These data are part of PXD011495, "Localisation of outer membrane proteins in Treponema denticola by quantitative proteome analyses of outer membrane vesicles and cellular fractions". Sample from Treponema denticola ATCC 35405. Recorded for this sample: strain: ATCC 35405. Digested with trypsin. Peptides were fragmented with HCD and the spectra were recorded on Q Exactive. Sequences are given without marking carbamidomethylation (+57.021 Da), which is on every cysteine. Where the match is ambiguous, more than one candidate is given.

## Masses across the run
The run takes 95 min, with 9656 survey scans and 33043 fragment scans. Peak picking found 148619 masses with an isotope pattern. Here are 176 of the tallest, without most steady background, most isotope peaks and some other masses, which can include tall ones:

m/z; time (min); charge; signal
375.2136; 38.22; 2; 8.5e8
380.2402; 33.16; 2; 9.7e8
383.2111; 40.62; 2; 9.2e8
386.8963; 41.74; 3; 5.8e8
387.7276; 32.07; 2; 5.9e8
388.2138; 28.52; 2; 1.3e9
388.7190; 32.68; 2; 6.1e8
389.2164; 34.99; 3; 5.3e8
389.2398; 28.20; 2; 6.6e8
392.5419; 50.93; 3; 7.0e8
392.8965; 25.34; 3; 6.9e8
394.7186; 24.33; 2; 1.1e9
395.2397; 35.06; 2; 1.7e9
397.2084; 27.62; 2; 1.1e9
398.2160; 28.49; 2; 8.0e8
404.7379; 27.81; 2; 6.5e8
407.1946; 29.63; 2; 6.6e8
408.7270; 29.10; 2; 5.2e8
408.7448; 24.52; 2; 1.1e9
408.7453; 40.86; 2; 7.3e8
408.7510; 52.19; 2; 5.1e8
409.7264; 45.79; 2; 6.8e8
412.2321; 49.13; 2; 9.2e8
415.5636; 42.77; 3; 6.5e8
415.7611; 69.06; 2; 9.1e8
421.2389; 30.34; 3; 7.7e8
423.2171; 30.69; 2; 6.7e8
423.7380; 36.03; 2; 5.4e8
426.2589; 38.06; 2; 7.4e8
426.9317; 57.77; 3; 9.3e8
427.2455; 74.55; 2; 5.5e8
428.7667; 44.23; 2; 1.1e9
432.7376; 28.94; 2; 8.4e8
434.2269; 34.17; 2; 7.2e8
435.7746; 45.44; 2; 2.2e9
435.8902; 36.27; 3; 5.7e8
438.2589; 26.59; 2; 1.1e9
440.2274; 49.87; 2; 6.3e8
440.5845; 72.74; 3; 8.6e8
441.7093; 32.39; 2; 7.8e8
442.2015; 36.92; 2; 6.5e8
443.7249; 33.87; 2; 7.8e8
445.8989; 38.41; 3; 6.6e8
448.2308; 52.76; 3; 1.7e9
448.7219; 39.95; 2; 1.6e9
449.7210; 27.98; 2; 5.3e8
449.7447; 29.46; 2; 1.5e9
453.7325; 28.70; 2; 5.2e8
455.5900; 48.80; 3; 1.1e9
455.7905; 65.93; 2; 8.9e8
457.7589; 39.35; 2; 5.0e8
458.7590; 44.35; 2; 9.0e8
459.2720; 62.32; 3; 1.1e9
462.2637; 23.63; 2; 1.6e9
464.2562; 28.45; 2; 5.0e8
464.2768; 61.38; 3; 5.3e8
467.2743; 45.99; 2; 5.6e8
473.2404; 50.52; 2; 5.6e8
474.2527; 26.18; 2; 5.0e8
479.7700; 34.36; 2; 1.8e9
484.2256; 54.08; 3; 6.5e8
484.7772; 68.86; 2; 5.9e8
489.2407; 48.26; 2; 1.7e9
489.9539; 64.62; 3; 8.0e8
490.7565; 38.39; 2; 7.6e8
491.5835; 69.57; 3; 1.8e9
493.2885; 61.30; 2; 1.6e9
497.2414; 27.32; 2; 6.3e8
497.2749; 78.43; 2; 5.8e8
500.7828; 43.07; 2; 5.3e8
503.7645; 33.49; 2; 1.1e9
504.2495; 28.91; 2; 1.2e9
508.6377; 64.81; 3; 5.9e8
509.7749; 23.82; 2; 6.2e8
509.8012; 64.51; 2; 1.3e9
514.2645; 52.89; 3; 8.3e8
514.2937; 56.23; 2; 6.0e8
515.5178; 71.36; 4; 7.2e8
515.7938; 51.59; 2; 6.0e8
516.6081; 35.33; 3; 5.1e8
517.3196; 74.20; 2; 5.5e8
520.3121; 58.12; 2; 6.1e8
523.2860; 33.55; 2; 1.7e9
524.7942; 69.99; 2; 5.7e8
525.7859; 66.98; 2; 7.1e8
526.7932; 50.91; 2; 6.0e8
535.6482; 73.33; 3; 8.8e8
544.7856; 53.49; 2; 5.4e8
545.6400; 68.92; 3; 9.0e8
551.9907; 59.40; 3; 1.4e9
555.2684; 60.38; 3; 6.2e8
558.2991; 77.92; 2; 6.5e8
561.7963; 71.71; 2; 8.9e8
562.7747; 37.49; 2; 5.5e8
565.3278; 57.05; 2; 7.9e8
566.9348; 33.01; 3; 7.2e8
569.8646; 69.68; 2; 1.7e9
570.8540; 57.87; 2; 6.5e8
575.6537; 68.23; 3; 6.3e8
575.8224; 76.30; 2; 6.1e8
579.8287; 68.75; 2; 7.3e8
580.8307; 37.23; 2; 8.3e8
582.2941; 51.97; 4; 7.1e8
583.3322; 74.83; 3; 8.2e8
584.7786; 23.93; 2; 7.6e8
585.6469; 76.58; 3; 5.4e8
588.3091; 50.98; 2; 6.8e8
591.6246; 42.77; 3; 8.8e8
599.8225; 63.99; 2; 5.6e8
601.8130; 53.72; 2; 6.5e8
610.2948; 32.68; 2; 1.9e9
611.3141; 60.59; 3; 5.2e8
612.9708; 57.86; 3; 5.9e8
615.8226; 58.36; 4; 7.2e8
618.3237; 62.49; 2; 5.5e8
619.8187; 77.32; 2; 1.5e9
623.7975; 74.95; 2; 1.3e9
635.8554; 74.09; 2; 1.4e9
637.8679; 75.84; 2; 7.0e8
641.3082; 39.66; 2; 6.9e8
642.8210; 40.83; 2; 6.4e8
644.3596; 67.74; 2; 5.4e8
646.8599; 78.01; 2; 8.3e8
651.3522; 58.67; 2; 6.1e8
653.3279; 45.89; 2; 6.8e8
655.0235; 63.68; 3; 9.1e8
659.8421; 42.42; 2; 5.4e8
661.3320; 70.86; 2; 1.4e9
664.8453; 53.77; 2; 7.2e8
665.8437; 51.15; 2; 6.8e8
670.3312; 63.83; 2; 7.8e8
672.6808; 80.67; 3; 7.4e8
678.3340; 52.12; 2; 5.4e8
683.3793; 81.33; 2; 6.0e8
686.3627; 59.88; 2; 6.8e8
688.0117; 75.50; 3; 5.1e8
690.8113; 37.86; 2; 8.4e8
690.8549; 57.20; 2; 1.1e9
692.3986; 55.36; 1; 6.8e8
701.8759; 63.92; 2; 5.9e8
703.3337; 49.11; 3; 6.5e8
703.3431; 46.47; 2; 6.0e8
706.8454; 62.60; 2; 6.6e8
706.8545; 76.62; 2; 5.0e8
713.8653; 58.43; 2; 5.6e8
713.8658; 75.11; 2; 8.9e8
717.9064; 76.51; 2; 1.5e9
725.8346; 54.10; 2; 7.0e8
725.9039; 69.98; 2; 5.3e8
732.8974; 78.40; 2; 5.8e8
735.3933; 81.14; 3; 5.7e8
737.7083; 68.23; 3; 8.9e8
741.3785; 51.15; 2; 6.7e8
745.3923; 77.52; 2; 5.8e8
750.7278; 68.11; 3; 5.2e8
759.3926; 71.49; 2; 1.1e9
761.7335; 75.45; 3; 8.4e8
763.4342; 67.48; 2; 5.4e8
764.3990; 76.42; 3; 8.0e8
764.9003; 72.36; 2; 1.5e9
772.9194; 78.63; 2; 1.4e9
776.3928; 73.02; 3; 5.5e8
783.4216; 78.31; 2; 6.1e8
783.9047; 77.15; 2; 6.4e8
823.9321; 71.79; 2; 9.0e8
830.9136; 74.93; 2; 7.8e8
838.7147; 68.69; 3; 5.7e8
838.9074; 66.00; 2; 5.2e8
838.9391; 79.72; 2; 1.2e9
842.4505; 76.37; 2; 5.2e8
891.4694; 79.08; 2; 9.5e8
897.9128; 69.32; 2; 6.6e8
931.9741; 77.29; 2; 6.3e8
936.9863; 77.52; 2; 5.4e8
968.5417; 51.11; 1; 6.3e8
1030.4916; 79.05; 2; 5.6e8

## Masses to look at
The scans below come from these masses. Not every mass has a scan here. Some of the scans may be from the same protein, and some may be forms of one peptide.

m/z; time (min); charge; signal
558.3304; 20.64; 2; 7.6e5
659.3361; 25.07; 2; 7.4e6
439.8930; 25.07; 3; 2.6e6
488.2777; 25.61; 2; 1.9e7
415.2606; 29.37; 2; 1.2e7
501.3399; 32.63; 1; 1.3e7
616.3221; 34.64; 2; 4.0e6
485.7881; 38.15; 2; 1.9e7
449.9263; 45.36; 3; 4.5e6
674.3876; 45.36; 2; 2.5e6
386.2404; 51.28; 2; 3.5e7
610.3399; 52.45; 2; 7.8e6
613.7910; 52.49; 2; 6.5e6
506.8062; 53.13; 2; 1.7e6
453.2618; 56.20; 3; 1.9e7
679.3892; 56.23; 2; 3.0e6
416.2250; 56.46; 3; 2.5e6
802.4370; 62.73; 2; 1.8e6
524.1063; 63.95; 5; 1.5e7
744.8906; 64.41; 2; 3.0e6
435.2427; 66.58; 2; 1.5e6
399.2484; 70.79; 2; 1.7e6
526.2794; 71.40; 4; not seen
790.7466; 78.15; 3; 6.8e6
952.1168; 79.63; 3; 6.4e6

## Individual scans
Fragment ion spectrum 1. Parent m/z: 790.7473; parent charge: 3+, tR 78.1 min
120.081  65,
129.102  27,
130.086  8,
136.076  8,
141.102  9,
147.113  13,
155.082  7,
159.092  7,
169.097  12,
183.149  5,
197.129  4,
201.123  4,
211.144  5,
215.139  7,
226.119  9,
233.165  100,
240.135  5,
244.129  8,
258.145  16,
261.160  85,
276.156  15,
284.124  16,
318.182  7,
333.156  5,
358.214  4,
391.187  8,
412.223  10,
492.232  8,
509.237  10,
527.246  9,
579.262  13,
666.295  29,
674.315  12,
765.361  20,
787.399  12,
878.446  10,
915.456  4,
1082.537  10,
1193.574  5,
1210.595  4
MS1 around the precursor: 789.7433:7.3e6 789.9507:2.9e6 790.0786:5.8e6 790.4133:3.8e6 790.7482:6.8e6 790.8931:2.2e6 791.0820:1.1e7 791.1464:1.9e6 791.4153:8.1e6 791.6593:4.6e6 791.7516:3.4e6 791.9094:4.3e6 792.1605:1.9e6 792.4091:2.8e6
Fragment assignments: y1 +K 147.113, y2 +E 276.156, y3 +D 391.187, y4 +T 492.232, y5 +S 579.262, y6 +S 666.295, y7 +V 765.361, y8 +I 878.446, y10 +GF 1082.537, y11 +Q 1210.595, b2 +IF 261.160, y1-H2O 129.102, y1-NH3 130.086, y2-H2O 258.145, y11-NH3 1193.574, a2 233.165, internal PA-CO 141.102, internal PA 169.097, internal IP-CO 183.149, internal IP 211.144, internal DK 244.129, internal PAD 284.124, internal GFI 318.182, internal QGF 333.156, internal FIP 358.214, internal PADK 412.223, internal PADKD 527.246, internal PADKDF 674.315, immonium F 120.081
Candidates:
* IFIPADKDFIQGFIVSSTDEK (0.99)

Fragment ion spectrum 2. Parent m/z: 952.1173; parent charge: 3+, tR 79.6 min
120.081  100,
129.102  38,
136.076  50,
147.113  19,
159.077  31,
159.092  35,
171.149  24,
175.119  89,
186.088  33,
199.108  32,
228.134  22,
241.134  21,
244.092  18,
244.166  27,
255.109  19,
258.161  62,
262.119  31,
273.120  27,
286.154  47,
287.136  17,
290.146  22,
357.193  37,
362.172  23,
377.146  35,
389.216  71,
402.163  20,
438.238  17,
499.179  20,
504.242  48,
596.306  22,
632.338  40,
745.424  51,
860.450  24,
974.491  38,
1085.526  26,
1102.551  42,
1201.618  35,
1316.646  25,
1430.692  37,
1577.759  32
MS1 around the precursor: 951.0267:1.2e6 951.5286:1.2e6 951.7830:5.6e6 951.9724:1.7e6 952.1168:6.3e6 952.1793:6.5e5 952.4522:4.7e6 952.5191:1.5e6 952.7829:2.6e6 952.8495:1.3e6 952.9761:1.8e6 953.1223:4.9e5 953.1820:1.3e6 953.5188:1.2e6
Fragment assignments: y1 +R 175.119, y2 +D 290.146, y3 +V 389.216, y4 +D 504.242, y5 +K 632.338, y6 +I 745.424, y7 +D 860.450, y8 +N 974.491, y9 +Q 1102.551, y10 +V 1201.618, y11 +D 1316.646, y12 +N 1430.692, y13 +F 1577.759, b2 +TG 159.077, b3 +Q 287.136, b4 +D 402.163, y2-NH3 273.120, y9-NH3 1085.526, b5-H2O 499.179, internal GQ 186.088, internal NL 228.134, internal QD 244.092, internal FN 262.119, internal DFN 377.146, immonium F 120.081
Candidates:
* TGQDDFNLANSLFNDVQNDIKDVDR picked at isotope +1 (0.98)

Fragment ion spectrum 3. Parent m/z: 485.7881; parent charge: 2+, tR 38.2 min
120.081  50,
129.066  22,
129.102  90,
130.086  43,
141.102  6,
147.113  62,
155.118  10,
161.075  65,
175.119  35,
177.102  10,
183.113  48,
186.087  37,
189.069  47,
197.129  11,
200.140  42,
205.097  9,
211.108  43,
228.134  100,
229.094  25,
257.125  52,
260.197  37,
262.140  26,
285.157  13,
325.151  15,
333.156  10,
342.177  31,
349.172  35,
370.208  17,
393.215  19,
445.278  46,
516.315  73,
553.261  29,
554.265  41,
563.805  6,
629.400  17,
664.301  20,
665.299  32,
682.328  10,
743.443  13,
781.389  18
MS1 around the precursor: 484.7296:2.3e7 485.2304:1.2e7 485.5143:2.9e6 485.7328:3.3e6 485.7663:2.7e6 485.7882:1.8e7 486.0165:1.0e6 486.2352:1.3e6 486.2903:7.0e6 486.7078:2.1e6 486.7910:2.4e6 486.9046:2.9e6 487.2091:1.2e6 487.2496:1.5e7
Fragment assignments: y1 +K 147.113, y2 +I 260.197, y4 +GQ 445.278, y5 +A 516.315, y6 +I 629.400, y7 +N 743.443, b2 +LN 228.134, b3 +N 342.177, y1-H2O 129.102, y1-NH3 130.086, b2-NH3 211.108, b3-NH3 325.151, a2 200.140, internal AGQ 257.125, internal IAGQ 370.208
Candidates:
* LNNIAGQIK (0.99)

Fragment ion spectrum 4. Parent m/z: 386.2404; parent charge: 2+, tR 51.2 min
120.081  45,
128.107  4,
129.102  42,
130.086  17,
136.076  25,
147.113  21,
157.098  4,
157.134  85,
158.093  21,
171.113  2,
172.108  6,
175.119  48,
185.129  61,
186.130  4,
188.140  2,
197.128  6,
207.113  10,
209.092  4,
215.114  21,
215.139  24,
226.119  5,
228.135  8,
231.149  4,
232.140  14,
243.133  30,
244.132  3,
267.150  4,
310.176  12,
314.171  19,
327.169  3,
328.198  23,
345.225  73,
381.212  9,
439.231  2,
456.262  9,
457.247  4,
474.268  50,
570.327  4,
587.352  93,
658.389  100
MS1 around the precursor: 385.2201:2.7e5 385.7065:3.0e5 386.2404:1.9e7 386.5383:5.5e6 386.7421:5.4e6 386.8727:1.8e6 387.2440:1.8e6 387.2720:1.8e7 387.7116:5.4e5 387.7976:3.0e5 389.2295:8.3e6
Fragment assignments: y1 +R 175.119, y2 +G 232.140, y3 +I 345.225, y4 +E 474.268, y5 +L 587.352, y6 +A 658.389, b2 +IA 185.129, y1-NH3 158.093, y2-NH3 215.114, y3-NH3 328.198, y5-NH3 570.327, a2 157.134, internal IG 171.113, internal LE-CO 215.139, internal LE 243.133, internal ALE 314.171, b2 isotope 186.130
Candidates:
* IALEIGR (0.95)

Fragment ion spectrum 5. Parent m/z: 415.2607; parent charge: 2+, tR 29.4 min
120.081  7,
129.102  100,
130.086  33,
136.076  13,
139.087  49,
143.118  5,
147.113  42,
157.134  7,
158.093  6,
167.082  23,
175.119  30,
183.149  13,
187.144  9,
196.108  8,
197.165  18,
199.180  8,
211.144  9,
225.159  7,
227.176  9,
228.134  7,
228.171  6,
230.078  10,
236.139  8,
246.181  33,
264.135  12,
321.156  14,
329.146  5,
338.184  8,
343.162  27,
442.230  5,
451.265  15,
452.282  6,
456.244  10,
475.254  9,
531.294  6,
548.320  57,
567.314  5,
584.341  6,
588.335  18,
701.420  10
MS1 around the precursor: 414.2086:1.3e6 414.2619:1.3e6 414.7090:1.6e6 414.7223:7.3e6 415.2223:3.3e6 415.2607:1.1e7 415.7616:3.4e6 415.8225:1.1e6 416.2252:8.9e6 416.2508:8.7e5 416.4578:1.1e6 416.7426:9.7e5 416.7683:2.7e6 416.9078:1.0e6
Fragment assignments: y1 +K 147.113, y2 +V 246.181, y4 +ND 475.254, y5 +L 588.335, y6 +L 701.420, b5 584.341, y1-H2O 129.102, y1-NH3 130.086, y2-H2O 228.171, b2-NH3 225.159, b4-NH3 452.282, b5-NH3 567.314, internal NDV 329.146, internal LND 343.162, internal LNDV 442.230, internal LLND 456.244
Candidates:
* KLLNDVK (0.99)

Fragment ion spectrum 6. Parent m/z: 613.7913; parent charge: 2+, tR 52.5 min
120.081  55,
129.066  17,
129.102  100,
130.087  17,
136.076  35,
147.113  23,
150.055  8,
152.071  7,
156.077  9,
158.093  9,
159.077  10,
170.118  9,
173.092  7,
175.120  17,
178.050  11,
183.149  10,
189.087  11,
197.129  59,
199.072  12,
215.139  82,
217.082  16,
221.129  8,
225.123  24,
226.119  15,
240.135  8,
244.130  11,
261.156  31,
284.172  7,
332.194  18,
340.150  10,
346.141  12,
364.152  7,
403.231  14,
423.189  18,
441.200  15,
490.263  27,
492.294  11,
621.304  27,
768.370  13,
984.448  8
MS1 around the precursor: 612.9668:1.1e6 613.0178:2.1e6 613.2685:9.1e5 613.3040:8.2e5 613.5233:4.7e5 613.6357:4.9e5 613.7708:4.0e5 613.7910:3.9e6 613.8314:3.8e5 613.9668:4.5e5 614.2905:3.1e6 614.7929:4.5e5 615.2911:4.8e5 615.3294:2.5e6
Fragment assignments: y1 +K 147.113, y2 +N 261.156, y3 +A 332.194, y4 +A 403.231, y5 +S 490.263, y6 +M 621.304, y7 +F 768.370, y9 +DT 984.448, y1-H2O 129.102, y1-NH3 130.087, y2-NH3 244.130, b2-H2O 225.123, b3-H2O 340.150, b4-H2O 441.200, a2 215.139, internal SA 159.077, internal DT-CO 189.087, internal DT-H2O 199.072, internal DT 217.082, internal DTF-H2O 346.141, internal DTF 364.152, immonium F 120.081
Candidates:
* EIDTFMSAANK (0.99)

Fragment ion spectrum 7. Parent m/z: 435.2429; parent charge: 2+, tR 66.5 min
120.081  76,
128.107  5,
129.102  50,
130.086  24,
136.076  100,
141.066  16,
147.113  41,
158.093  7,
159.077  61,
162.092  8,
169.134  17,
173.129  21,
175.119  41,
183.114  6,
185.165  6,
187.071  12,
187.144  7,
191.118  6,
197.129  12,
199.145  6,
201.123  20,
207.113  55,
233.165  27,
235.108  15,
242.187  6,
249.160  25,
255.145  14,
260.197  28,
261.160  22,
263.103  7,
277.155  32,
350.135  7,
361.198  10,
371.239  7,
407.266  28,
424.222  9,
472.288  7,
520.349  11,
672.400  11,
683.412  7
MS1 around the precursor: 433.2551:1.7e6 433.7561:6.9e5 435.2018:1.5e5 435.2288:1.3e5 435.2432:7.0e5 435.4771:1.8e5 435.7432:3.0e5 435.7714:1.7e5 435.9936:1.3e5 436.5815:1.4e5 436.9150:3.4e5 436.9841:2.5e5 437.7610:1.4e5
Fragment assignments: y1 +K 147.113, y2 +L 260.197, y3 +F 407.266, y4 +I 520.349, y5 +Y 683.412, b2 +DA 187.071, b3 +Y 350.135, y1-H2O 129.102, y1-NH3 130.086, y2-H2O 242.187, a2 159.077, internal AY-CO 207.113, internal IF-CO 233.165, internal AY 235.108, internal YI-CO 249.160, internal IF 261.160, internal YI 277.155, internal YIF 424.222, immonium F 120.081, immonium Y 136.076
Candidates:
* DAYIFLK (0.98)

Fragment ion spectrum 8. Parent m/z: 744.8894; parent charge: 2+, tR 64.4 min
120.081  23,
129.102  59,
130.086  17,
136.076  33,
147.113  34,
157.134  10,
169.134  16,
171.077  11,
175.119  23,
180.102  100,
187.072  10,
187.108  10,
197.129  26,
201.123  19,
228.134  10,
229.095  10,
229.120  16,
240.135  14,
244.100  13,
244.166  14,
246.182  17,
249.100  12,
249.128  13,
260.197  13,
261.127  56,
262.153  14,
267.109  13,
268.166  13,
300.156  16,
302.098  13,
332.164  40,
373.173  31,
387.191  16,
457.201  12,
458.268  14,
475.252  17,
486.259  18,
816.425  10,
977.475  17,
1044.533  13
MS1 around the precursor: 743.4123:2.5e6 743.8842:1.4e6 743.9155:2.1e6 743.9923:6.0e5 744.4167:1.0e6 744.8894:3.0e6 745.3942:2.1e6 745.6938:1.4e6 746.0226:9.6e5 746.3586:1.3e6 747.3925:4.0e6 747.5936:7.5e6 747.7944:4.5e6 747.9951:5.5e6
Fragment assignments: y1 +K 147.113, y2 +V 246.182, y4 +ND 475.252, y7 +NNI 816.425, y9 +DI 1044.533, b2 +LM(ox) 261.127, b3 +A 332.164, y1-H2O 129.102, y1-NH3 130.086, b2-CH4SO 197.129, b3-CH4SO 268.166, internal AID 300.156, internal DINN 457.201
Candidates:
* LM(ox)AIDINNINDVK (0.99)

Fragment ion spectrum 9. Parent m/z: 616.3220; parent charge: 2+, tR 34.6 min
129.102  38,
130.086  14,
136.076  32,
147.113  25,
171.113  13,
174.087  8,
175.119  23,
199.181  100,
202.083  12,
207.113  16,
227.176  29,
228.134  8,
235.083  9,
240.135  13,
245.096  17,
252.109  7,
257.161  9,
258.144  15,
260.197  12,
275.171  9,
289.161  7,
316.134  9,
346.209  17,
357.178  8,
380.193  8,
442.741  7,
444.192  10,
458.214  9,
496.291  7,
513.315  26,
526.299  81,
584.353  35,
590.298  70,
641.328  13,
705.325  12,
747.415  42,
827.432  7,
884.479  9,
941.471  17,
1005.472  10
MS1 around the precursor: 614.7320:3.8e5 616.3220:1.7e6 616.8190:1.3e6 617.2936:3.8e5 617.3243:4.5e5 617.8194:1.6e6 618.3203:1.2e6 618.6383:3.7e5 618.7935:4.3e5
Fragment assignments: y1 +K 147.113, y2 +Q 275.171, y3 +A 346.209, y5 +PM(ox) 590.298, y6 +D 705.325, y9 +NSV 1005.472, b2 +II 227.176, y1-H2O 129.102, y1-NH3 130.086, y2-H2O 257.161, y2-NH3 258.144, y5-CH4SO 526.299, y6-CH4SO 641.328, y8-CH4SO 827.432, y9-CH4SO 941.471, a2 199.181, internal PM(ox)A 316.134, internal PM(ox)AQ 444.192
Candidates:
* IINSVDPM(ox)AQK (0.99)

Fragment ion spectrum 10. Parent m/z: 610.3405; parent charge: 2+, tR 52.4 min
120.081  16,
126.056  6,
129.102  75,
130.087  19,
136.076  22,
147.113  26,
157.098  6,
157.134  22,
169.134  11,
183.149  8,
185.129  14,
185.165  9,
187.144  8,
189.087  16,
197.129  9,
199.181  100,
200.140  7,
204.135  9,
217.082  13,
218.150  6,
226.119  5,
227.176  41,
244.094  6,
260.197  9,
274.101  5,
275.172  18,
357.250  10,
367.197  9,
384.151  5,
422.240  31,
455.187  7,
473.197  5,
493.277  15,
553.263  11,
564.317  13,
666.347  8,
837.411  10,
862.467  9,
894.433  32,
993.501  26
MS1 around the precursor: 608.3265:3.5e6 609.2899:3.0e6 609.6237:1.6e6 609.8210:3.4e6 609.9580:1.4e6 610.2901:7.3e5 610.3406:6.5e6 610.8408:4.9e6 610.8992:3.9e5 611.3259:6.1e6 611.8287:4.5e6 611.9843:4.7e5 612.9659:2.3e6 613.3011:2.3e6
Fragment assignments: y1 +K 147.113, y2 +A 218.150, y3 +G 275.172, y4 +F 422.240, y5 +A 493.277, y6 +A 564.317, y9 +GSE 837.411, y10 +G 894.433, y11 +V 993.501, b2 +II 227.176, y1-H2O 129.102, y1-NH3 130.087, y2-H2O 200.140, a2 199.181, internal VG 157.098, internal SE-CO 189.087, internal SE 217.082, immonium F 120.081
Candidates:
* IIVGGSEAAFGAK (0.99)

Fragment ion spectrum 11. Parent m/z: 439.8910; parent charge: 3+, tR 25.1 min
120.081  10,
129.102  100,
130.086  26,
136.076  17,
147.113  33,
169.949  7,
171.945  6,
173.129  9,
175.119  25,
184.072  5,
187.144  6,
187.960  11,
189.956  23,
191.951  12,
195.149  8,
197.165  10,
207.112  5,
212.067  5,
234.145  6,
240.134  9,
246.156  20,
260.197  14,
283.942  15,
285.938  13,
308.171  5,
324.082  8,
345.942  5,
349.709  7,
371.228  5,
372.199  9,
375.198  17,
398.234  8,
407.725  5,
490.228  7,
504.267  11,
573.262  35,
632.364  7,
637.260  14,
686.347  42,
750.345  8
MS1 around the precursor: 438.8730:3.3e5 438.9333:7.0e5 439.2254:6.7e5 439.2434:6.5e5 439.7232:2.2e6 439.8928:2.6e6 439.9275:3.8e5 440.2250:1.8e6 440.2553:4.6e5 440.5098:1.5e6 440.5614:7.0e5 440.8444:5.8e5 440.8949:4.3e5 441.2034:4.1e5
Fragment assignments: y1 +K 147.113, y2 +I 260.197, y4 +DE 504.267, y5 +K 632.364, y1-H2O 129.102, y1-NH3 130.086, y3-H2O 371.228, y5-NH3²⁺ 308.171, y6-NH3²⁺ 372.199, b2-NH3 212.067
Candidates:
* NNESLQKDEIK (0.90)
Another precursor seems to contribute: KLM(ox)DEAR [z=2] - y1 175.119, y2 246.156, y3 375.198, y4 490.228, y5 637.260, y6 750.345

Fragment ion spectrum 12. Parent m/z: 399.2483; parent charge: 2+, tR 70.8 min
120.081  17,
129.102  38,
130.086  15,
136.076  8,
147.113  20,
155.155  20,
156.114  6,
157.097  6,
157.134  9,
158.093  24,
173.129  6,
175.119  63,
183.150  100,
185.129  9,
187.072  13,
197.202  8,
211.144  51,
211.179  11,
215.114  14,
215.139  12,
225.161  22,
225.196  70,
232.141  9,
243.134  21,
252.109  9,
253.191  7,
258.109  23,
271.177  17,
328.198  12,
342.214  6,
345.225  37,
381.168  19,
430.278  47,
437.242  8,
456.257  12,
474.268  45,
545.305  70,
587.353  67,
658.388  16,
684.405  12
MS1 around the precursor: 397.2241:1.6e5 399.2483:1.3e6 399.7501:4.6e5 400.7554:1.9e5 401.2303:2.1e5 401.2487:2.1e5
Against scan 4, this peptide measures about 26.02 Da heavier. Recurring here: that scan's y1, y2, y3, y4, y5 and y6. Moved by the same mass: scan 4's b2 to 211.144.
Fragment assignments: y1 +R 175.119, y2 +G 232.141, y3 +I 345.225, y4 +E 474.268, y5 +L 587.353, y6 +A 658.388, b2 +(+26)-IA 211.144, y1-NH3 158.093, y2-NH3 215.114, y3-NH3 328.198, y4-H2O 456.257, a2 183.150, internal AL-CO 157.134, internal AL 185.129, internal LE-CO 215.139, internal LE 243.134
Candidates:
* (+26)-IALEIGR (0.90)

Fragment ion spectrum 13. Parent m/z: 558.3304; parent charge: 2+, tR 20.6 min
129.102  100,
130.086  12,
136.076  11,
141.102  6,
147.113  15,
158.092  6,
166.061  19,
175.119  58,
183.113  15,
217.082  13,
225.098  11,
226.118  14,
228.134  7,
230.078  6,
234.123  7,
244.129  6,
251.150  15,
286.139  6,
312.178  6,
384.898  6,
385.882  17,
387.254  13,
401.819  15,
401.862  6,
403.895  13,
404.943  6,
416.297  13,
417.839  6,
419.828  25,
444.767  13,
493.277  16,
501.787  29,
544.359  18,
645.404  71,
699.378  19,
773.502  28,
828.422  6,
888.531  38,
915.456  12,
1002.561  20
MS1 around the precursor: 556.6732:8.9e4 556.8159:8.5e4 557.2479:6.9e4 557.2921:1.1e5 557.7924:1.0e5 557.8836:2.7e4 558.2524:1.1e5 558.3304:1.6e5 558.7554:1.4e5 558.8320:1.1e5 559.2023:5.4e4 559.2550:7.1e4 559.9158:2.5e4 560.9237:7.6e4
Fragment assignments: y1 +R 175.119, y3 +LK 416.297, y4 +Q 544.359, y5 +T 645.404, y6 +K 773.502, y6²⁺ 387.254, y7 +D 888.531, y7²⁺ 444.767, y8 +N 1002.561, y8²⁺ 501.787, b2 +IN 228.134, y1-NH3 158.092, y8-NH3²⁺ 493.277, internal ND 230.078, internal DK 244.129
Candidates:
* INDKTQLKR (0.99)

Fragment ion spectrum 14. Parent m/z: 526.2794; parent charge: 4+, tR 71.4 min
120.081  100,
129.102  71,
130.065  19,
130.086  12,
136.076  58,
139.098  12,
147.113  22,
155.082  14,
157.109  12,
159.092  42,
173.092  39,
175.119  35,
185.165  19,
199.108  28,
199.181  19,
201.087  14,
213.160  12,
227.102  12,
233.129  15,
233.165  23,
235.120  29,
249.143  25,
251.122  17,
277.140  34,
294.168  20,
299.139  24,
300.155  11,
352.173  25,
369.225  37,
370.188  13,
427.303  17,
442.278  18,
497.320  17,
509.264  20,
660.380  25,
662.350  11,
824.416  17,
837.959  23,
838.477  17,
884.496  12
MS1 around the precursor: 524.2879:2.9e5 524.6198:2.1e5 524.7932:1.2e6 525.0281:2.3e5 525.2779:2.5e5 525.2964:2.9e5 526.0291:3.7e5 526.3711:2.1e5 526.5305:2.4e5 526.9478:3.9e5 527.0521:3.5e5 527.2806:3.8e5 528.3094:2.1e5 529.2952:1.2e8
Fragment assignments: y1 +R 175.119, y3 +PP 369.225, y4 +K 497.320, y5 +Y 660.380, y13²⁺ 837.959, b2 +AE 201.087, y1-H2O 157.109, a2 173.092, immonium F 120.081, immonium Y 136.076, immonium W 159.092
Candidates:
* AEPEPIRDISFWYKPPR picked at isotope +1 (0.90)

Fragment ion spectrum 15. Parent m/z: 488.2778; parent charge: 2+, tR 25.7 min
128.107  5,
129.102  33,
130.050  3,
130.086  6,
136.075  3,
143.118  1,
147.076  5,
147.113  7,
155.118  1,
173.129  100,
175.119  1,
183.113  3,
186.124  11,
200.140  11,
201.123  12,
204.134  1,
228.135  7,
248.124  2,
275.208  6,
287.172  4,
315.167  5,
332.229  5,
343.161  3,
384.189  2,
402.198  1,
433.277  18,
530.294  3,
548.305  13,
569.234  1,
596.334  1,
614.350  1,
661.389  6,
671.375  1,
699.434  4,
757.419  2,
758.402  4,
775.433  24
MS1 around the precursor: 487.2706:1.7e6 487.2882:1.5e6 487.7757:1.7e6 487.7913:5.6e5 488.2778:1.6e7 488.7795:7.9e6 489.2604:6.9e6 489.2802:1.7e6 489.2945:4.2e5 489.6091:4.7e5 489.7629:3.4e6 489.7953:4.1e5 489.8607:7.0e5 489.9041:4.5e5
Fragment assignments: y1 +K 147.113, y2 +K 275.208, y3 +G 332.229, y4 +T 433.277, y5 +D 548.305, y6 +I 661.389, y7 +N 775.433, b2 +SI 201.123, b3 +N 315.167, y1-H2O 129.102, y1-NH3 130.086, y5-H2O 530.294, y7-H2O 757.419, y7-NH3 758.402, b2-H2O 183.113, a2 173.129, a3 287.172, internal GK 186.124, internal IN-CO 200.140, internal IN 228.135, internal NID 343.161, internal DTGK 402.198
Candidates:
* SINIDTGKK (0.99)

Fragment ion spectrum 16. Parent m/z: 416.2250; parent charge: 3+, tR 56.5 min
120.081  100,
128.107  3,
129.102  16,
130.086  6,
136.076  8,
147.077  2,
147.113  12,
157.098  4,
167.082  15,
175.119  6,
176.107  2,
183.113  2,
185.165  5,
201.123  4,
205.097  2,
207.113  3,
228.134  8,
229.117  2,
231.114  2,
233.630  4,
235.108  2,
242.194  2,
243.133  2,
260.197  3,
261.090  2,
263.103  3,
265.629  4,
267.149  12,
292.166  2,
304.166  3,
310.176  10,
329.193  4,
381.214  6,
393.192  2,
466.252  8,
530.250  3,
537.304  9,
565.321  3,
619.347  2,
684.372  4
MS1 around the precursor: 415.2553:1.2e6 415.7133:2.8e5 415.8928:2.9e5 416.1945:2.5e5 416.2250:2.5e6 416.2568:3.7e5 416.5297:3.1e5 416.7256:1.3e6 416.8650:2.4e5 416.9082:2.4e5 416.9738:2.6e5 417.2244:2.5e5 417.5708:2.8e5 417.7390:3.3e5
Fragment assignments: nothing assigned
Candidates: unassigned

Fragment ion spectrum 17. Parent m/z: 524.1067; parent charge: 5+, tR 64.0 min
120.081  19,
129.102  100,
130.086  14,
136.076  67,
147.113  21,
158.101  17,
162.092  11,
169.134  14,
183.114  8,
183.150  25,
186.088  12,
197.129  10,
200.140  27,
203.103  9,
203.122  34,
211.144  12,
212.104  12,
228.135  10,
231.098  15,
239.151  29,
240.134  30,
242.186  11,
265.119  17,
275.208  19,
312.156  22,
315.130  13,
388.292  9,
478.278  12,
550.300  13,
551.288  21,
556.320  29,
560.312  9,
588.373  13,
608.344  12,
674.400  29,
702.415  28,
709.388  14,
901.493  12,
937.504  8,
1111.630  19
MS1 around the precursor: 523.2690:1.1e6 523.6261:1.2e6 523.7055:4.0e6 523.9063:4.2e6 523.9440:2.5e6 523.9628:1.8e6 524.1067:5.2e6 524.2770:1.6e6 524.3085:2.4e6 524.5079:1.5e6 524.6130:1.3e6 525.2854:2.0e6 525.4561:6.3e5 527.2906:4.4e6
Fragment assignments: y1 +K 147.113, y2 +K 275.208, y3 +L 388.292, y5 +AE 588.373, y6 +N 702.415, y1-H2O 129.102, y1-NH3 130.086, b2-H2O 239.151, b2-NH3 240.134, b2-H2O²⁺ 120.081, b5-H2O 550.300, b5-NH3 551.288, internal PVD 312.156, internal NAE 315.130
Candidates:
* QKPVDPNKKPNPITELINAELKK picked at isotope +2 (0.60)
* something else (0.40)

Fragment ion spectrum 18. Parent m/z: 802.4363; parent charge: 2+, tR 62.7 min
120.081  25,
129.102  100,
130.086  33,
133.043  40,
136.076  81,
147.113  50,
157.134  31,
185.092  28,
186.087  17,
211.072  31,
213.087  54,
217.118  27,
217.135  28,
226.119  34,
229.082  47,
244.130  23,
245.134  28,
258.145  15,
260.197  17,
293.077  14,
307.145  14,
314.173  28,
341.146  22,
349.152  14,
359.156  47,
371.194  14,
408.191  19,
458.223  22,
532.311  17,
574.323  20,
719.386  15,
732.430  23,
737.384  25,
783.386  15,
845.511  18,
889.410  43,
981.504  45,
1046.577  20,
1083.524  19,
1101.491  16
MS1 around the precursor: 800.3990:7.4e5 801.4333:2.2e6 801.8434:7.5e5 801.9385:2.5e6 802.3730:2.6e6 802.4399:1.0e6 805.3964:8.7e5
Fragment assignments: y1 +K 147.113, y2 +I 260.197, b2 +DK 244.130, b3 +D 359.156, b4 +V 458.223, y1-H2O 129.102, y1-NH3 130.086, b2-H2O 226.119, b3-H2O 341.146, b10-NH3 1083.524, internal DVV 314.173
Candidates:
* DKDVVINANMEIIK picked at isotope +2 (0.90)

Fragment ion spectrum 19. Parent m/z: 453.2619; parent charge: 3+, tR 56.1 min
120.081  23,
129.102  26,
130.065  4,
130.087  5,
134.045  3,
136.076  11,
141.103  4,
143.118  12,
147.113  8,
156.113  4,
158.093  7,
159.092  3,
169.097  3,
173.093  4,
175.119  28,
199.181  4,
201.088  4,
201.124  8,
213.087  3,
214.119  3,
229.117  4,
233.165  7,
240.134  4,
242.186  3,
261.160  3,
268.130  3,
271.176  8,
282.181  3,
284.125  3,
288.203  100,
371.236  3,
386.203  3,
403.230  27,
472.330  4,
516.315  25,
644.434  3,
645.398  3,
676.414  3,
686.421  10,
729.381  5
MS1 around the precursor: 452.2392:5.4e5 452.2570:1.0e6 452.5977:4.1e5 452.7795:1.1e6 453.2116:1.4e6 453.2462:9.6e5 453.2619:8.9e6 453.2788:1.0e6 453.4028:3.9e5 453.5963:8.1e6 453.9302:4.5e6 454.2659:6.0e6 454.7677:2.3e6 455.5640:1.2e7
Fragment assignments: y1 +R 175.119, y2 +L 288.203, y3 +D 403.230, y4 +I 516.315, y6 +GI 686.421, b2 +LK 242.186, b7 729.381, y1-NH3 158.093, y2-NH3 271.176, y3-NH3 386.203, internal TA 173.093, internal AE 201.088, internal ID-CO 201.124, internal ID 229.117
Candidates:
* LKETAEGIIDLR (0.98)

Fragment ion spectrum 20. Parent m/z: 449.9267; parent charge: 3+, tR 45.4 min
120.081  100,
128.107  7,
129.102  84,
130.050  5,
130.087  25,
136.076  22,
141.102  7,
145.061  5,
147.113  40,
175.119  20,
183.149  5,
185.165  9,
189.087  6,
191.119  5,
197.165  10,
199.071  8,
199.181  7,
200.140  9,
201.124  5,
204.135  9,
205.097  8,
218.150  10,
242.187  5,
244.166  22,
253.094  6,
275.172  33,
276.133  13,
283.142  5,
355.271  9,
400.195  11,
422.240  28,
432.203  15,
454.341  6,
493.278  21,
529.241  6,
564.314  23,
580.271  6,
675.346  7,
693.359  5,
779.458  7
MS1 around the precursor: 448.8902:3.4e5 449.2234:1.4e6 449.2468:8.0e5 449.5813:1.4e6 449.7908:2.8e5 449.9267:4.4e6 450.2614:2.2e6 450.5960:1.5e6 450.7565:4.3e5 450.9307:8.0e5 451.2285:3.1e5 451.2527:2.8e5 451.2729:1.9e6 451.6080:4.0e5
Compared with scan 10, the neutral mass is about 128.09 Da heavier. The peaks in common include that scan's y1, y2, y3, y4, y5 and y6. Moved by the same mass: that scan's b2 to 355.271 (b3 here).
Fragment assignments: y1 +K 147.113, y2 +A 218.150, y3 +G 275.172, y4 +F 422.240, y5 +A 493.278, y6 +A 564.314, y7 +E 693.359, b2 +KI 242.187, b3 +I 355.271, b4 +V 454.341, y1-H2O 129.102, y1-NH3 130.087, y2-H2O 200.140, y2-NH3 201.124, y7-H2O 675.346, internal GS 145.061, internal FG 205.097, internal AFG 276.133, immonium F 120.081
Candidates:
* KIIVGGSEAAFGAK (0.99)

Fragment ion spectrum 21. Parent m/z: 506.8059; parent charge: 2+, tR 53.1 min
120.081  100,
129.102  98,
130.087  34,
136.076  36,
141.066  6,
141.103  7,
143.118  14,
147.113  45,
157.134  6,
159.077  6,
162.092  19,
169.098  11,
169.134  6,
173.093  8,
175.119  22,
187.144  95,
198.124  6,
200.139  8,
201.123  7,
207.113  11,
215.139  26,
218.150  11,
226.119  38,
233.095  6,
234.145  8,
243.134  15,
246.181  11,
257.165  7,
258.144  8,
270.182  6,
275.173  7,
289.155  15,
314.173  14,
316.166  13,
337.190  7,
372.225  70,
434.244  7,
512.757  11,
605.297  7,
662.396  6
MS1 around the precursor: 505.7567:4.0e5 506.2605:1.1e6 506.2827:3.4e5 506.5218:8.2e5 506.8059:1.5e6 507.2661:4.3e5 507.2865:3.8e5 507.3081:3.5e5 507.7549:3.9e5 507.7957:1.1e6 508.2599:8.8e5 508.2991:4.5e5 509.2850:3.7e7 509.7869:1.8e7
Fragment assignments: y1 +K 147.113, y2 +Q 275.173, y3 +P 372.225, b2 +TI 215.139, y1-H2O 129.102, y1-NH3 130.087, y2-NH3 258.144, a2 187.144, internal LEA 314.173
Candidates:
* TILEAIPQK (0.98)

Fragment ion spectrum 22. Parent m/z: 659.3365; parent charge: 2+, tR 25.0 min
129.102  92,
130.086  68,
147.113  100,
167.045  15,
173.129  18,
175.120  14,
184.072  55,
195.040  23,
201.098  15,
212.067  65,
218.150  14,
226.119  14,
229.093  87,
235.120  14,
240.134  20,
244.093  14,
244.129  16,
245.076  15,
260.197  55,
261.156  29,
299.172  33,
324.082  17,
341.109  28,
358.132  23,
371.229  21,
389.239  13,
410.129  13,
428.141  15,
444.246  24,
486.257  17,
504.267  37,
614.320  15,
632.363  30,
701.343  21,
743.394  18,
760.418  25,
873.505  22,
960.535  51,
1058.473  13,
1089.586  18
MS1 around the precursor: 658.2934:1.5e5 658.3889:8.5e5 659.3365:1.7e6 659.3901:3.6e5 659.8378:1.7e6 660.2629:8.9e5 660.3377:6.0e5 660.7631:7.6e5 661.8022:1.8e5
Same neutral mass as scan 11, at another charge and at about the same time. The peaks in common include scan 11's y1, y2, y4 and y5.
Fragment assignments: y1 +K 147.113, y2 +I 260.197, y3 +E 389.239, y4 +D 504.267, y5 +K 632.363, y6 +Q 760.418, y7 +L 873.505, y8 +S 960.535, y9 +E 1089.586, b2 +NN 229.093, b3 +E 358.132, b9 1058.473, y1-H2O 129.102, y1-NH3 130.086, y3-H2O 371.229, y4-H2O 486.257, y6-NH3 743.394, b2-NH3 212.067, b3-NH3 341.109, b4-NH3 428.141, a2 201.098, internal NE 244.093, internal KD 244.129, internal DE 245.076
Candidates:
* NNESLQKDEIK (0.99)

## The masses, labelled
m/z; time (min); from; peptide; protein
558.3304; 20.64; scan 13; INDKTQLKR; TIGR03545 family protein (Q73MC9)
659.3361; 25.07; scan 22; NNESLQKDEIK; TIGR03545 family protein (Q73MC9)
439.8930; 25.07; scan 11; NNESLQKDEIK; TIGR03545 family protein (Q73MC9)
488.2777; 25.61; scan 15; SINIDTGKK; TIGR03545 family protein (Q73MC9)
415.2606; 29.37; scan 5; KLLNDVK; TIGR03545 family protein (Q73MC9)
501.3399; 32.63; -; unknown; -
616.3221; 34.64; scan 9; IINSVDPM(ox)AQK; TIGR03545 family protein (Q73MC9)
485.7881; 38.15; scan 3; LNNIAGQIK; TIGR03545 family protein (Q73MC9)
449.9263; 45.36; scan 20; KIIVGGSEAAFGAK; TIGR03545 family protein (Q73MC9)
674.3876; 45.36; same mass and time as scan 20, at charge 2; KIIVGGSEAAFGAK; TIGR03545 family protein (Q73MC9)
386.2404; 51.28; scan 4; IALEIGR; TIGR03545 family protein (Q73MC9)
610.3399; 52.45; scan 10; IIVGGSEAAFGAK; TIGR03545 family protein (Q73MC9)
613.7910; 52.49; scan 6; EIDTFMSAANK; TIGR03545 family protein (Q73MC9)
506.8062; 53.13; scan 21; TILEAIPQK; Uncharacterized protein (Q73QA3)
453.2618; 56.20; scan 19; LKETAEGIIDLR; TIGR03545 family protein (Q73MC9)
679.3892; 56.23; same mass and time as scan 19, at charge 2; LKETAEGIIDLR; TIGR03545 family protein (Q73MC9)
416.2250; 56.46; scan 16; unknown; -
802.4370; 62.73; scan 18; DKDVVINANMEIIK picked at isotope +2; TIGR03545 family protein (Q73MC9)
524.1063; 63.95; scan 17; QKPVDPNKKPNPITELINAELKK picked at isotope +2 (uncertain); TIGR03545 family protein (Q73MC9), if the peptide is right
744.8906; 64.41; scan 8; LM(ox)AIDINNINDVK; TIGR03545 family protein (Q73MC9)
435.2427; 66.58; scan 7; DAYIFLK; Uncharacterized protein (Q73QA3)
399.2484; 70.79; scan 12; (+26)-IALEIGR; TIGR03545 family protein (Q73MC9)
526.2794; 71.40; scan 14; AEPEPIRDISFWYKPPR picked at isotope +1; Uncharacterized protein (Q73QA3)
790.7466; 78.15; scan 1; IFIPADKDFIQGFIVSSTDEK; TIGR03545 family protein (Q73MC9)
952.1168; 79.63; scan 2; TGQDDFNLANSLFNDVQNDIKDVDR picked at isotope +1; TIGR03545 family protein (Q73MC9)

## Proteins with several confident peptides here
- Scans 1, 2, 3, 4, 5, 6, 8, 9, 10, 11, 12, 13, 15, 18, 19, 20 and 22: 15 peptides of TIGR03545 family protein (TDE_1580, Q73MC9). These scans cover residues 5-15, 51-71, 84-92, 96-102, 136-149, 290-300, 322-334, 349-373, 389-406, 522-533, 578-591, 681-691 and 694-700 of its 745 residues. Scan 17 may belong here too.
- Scans 7, 14 and 21: 3 peptides of Uncharacterized protein (TDE_0540, Q73QA3). These scans cover residues 131-139, 143-149 and 192-208 of its 267 residues.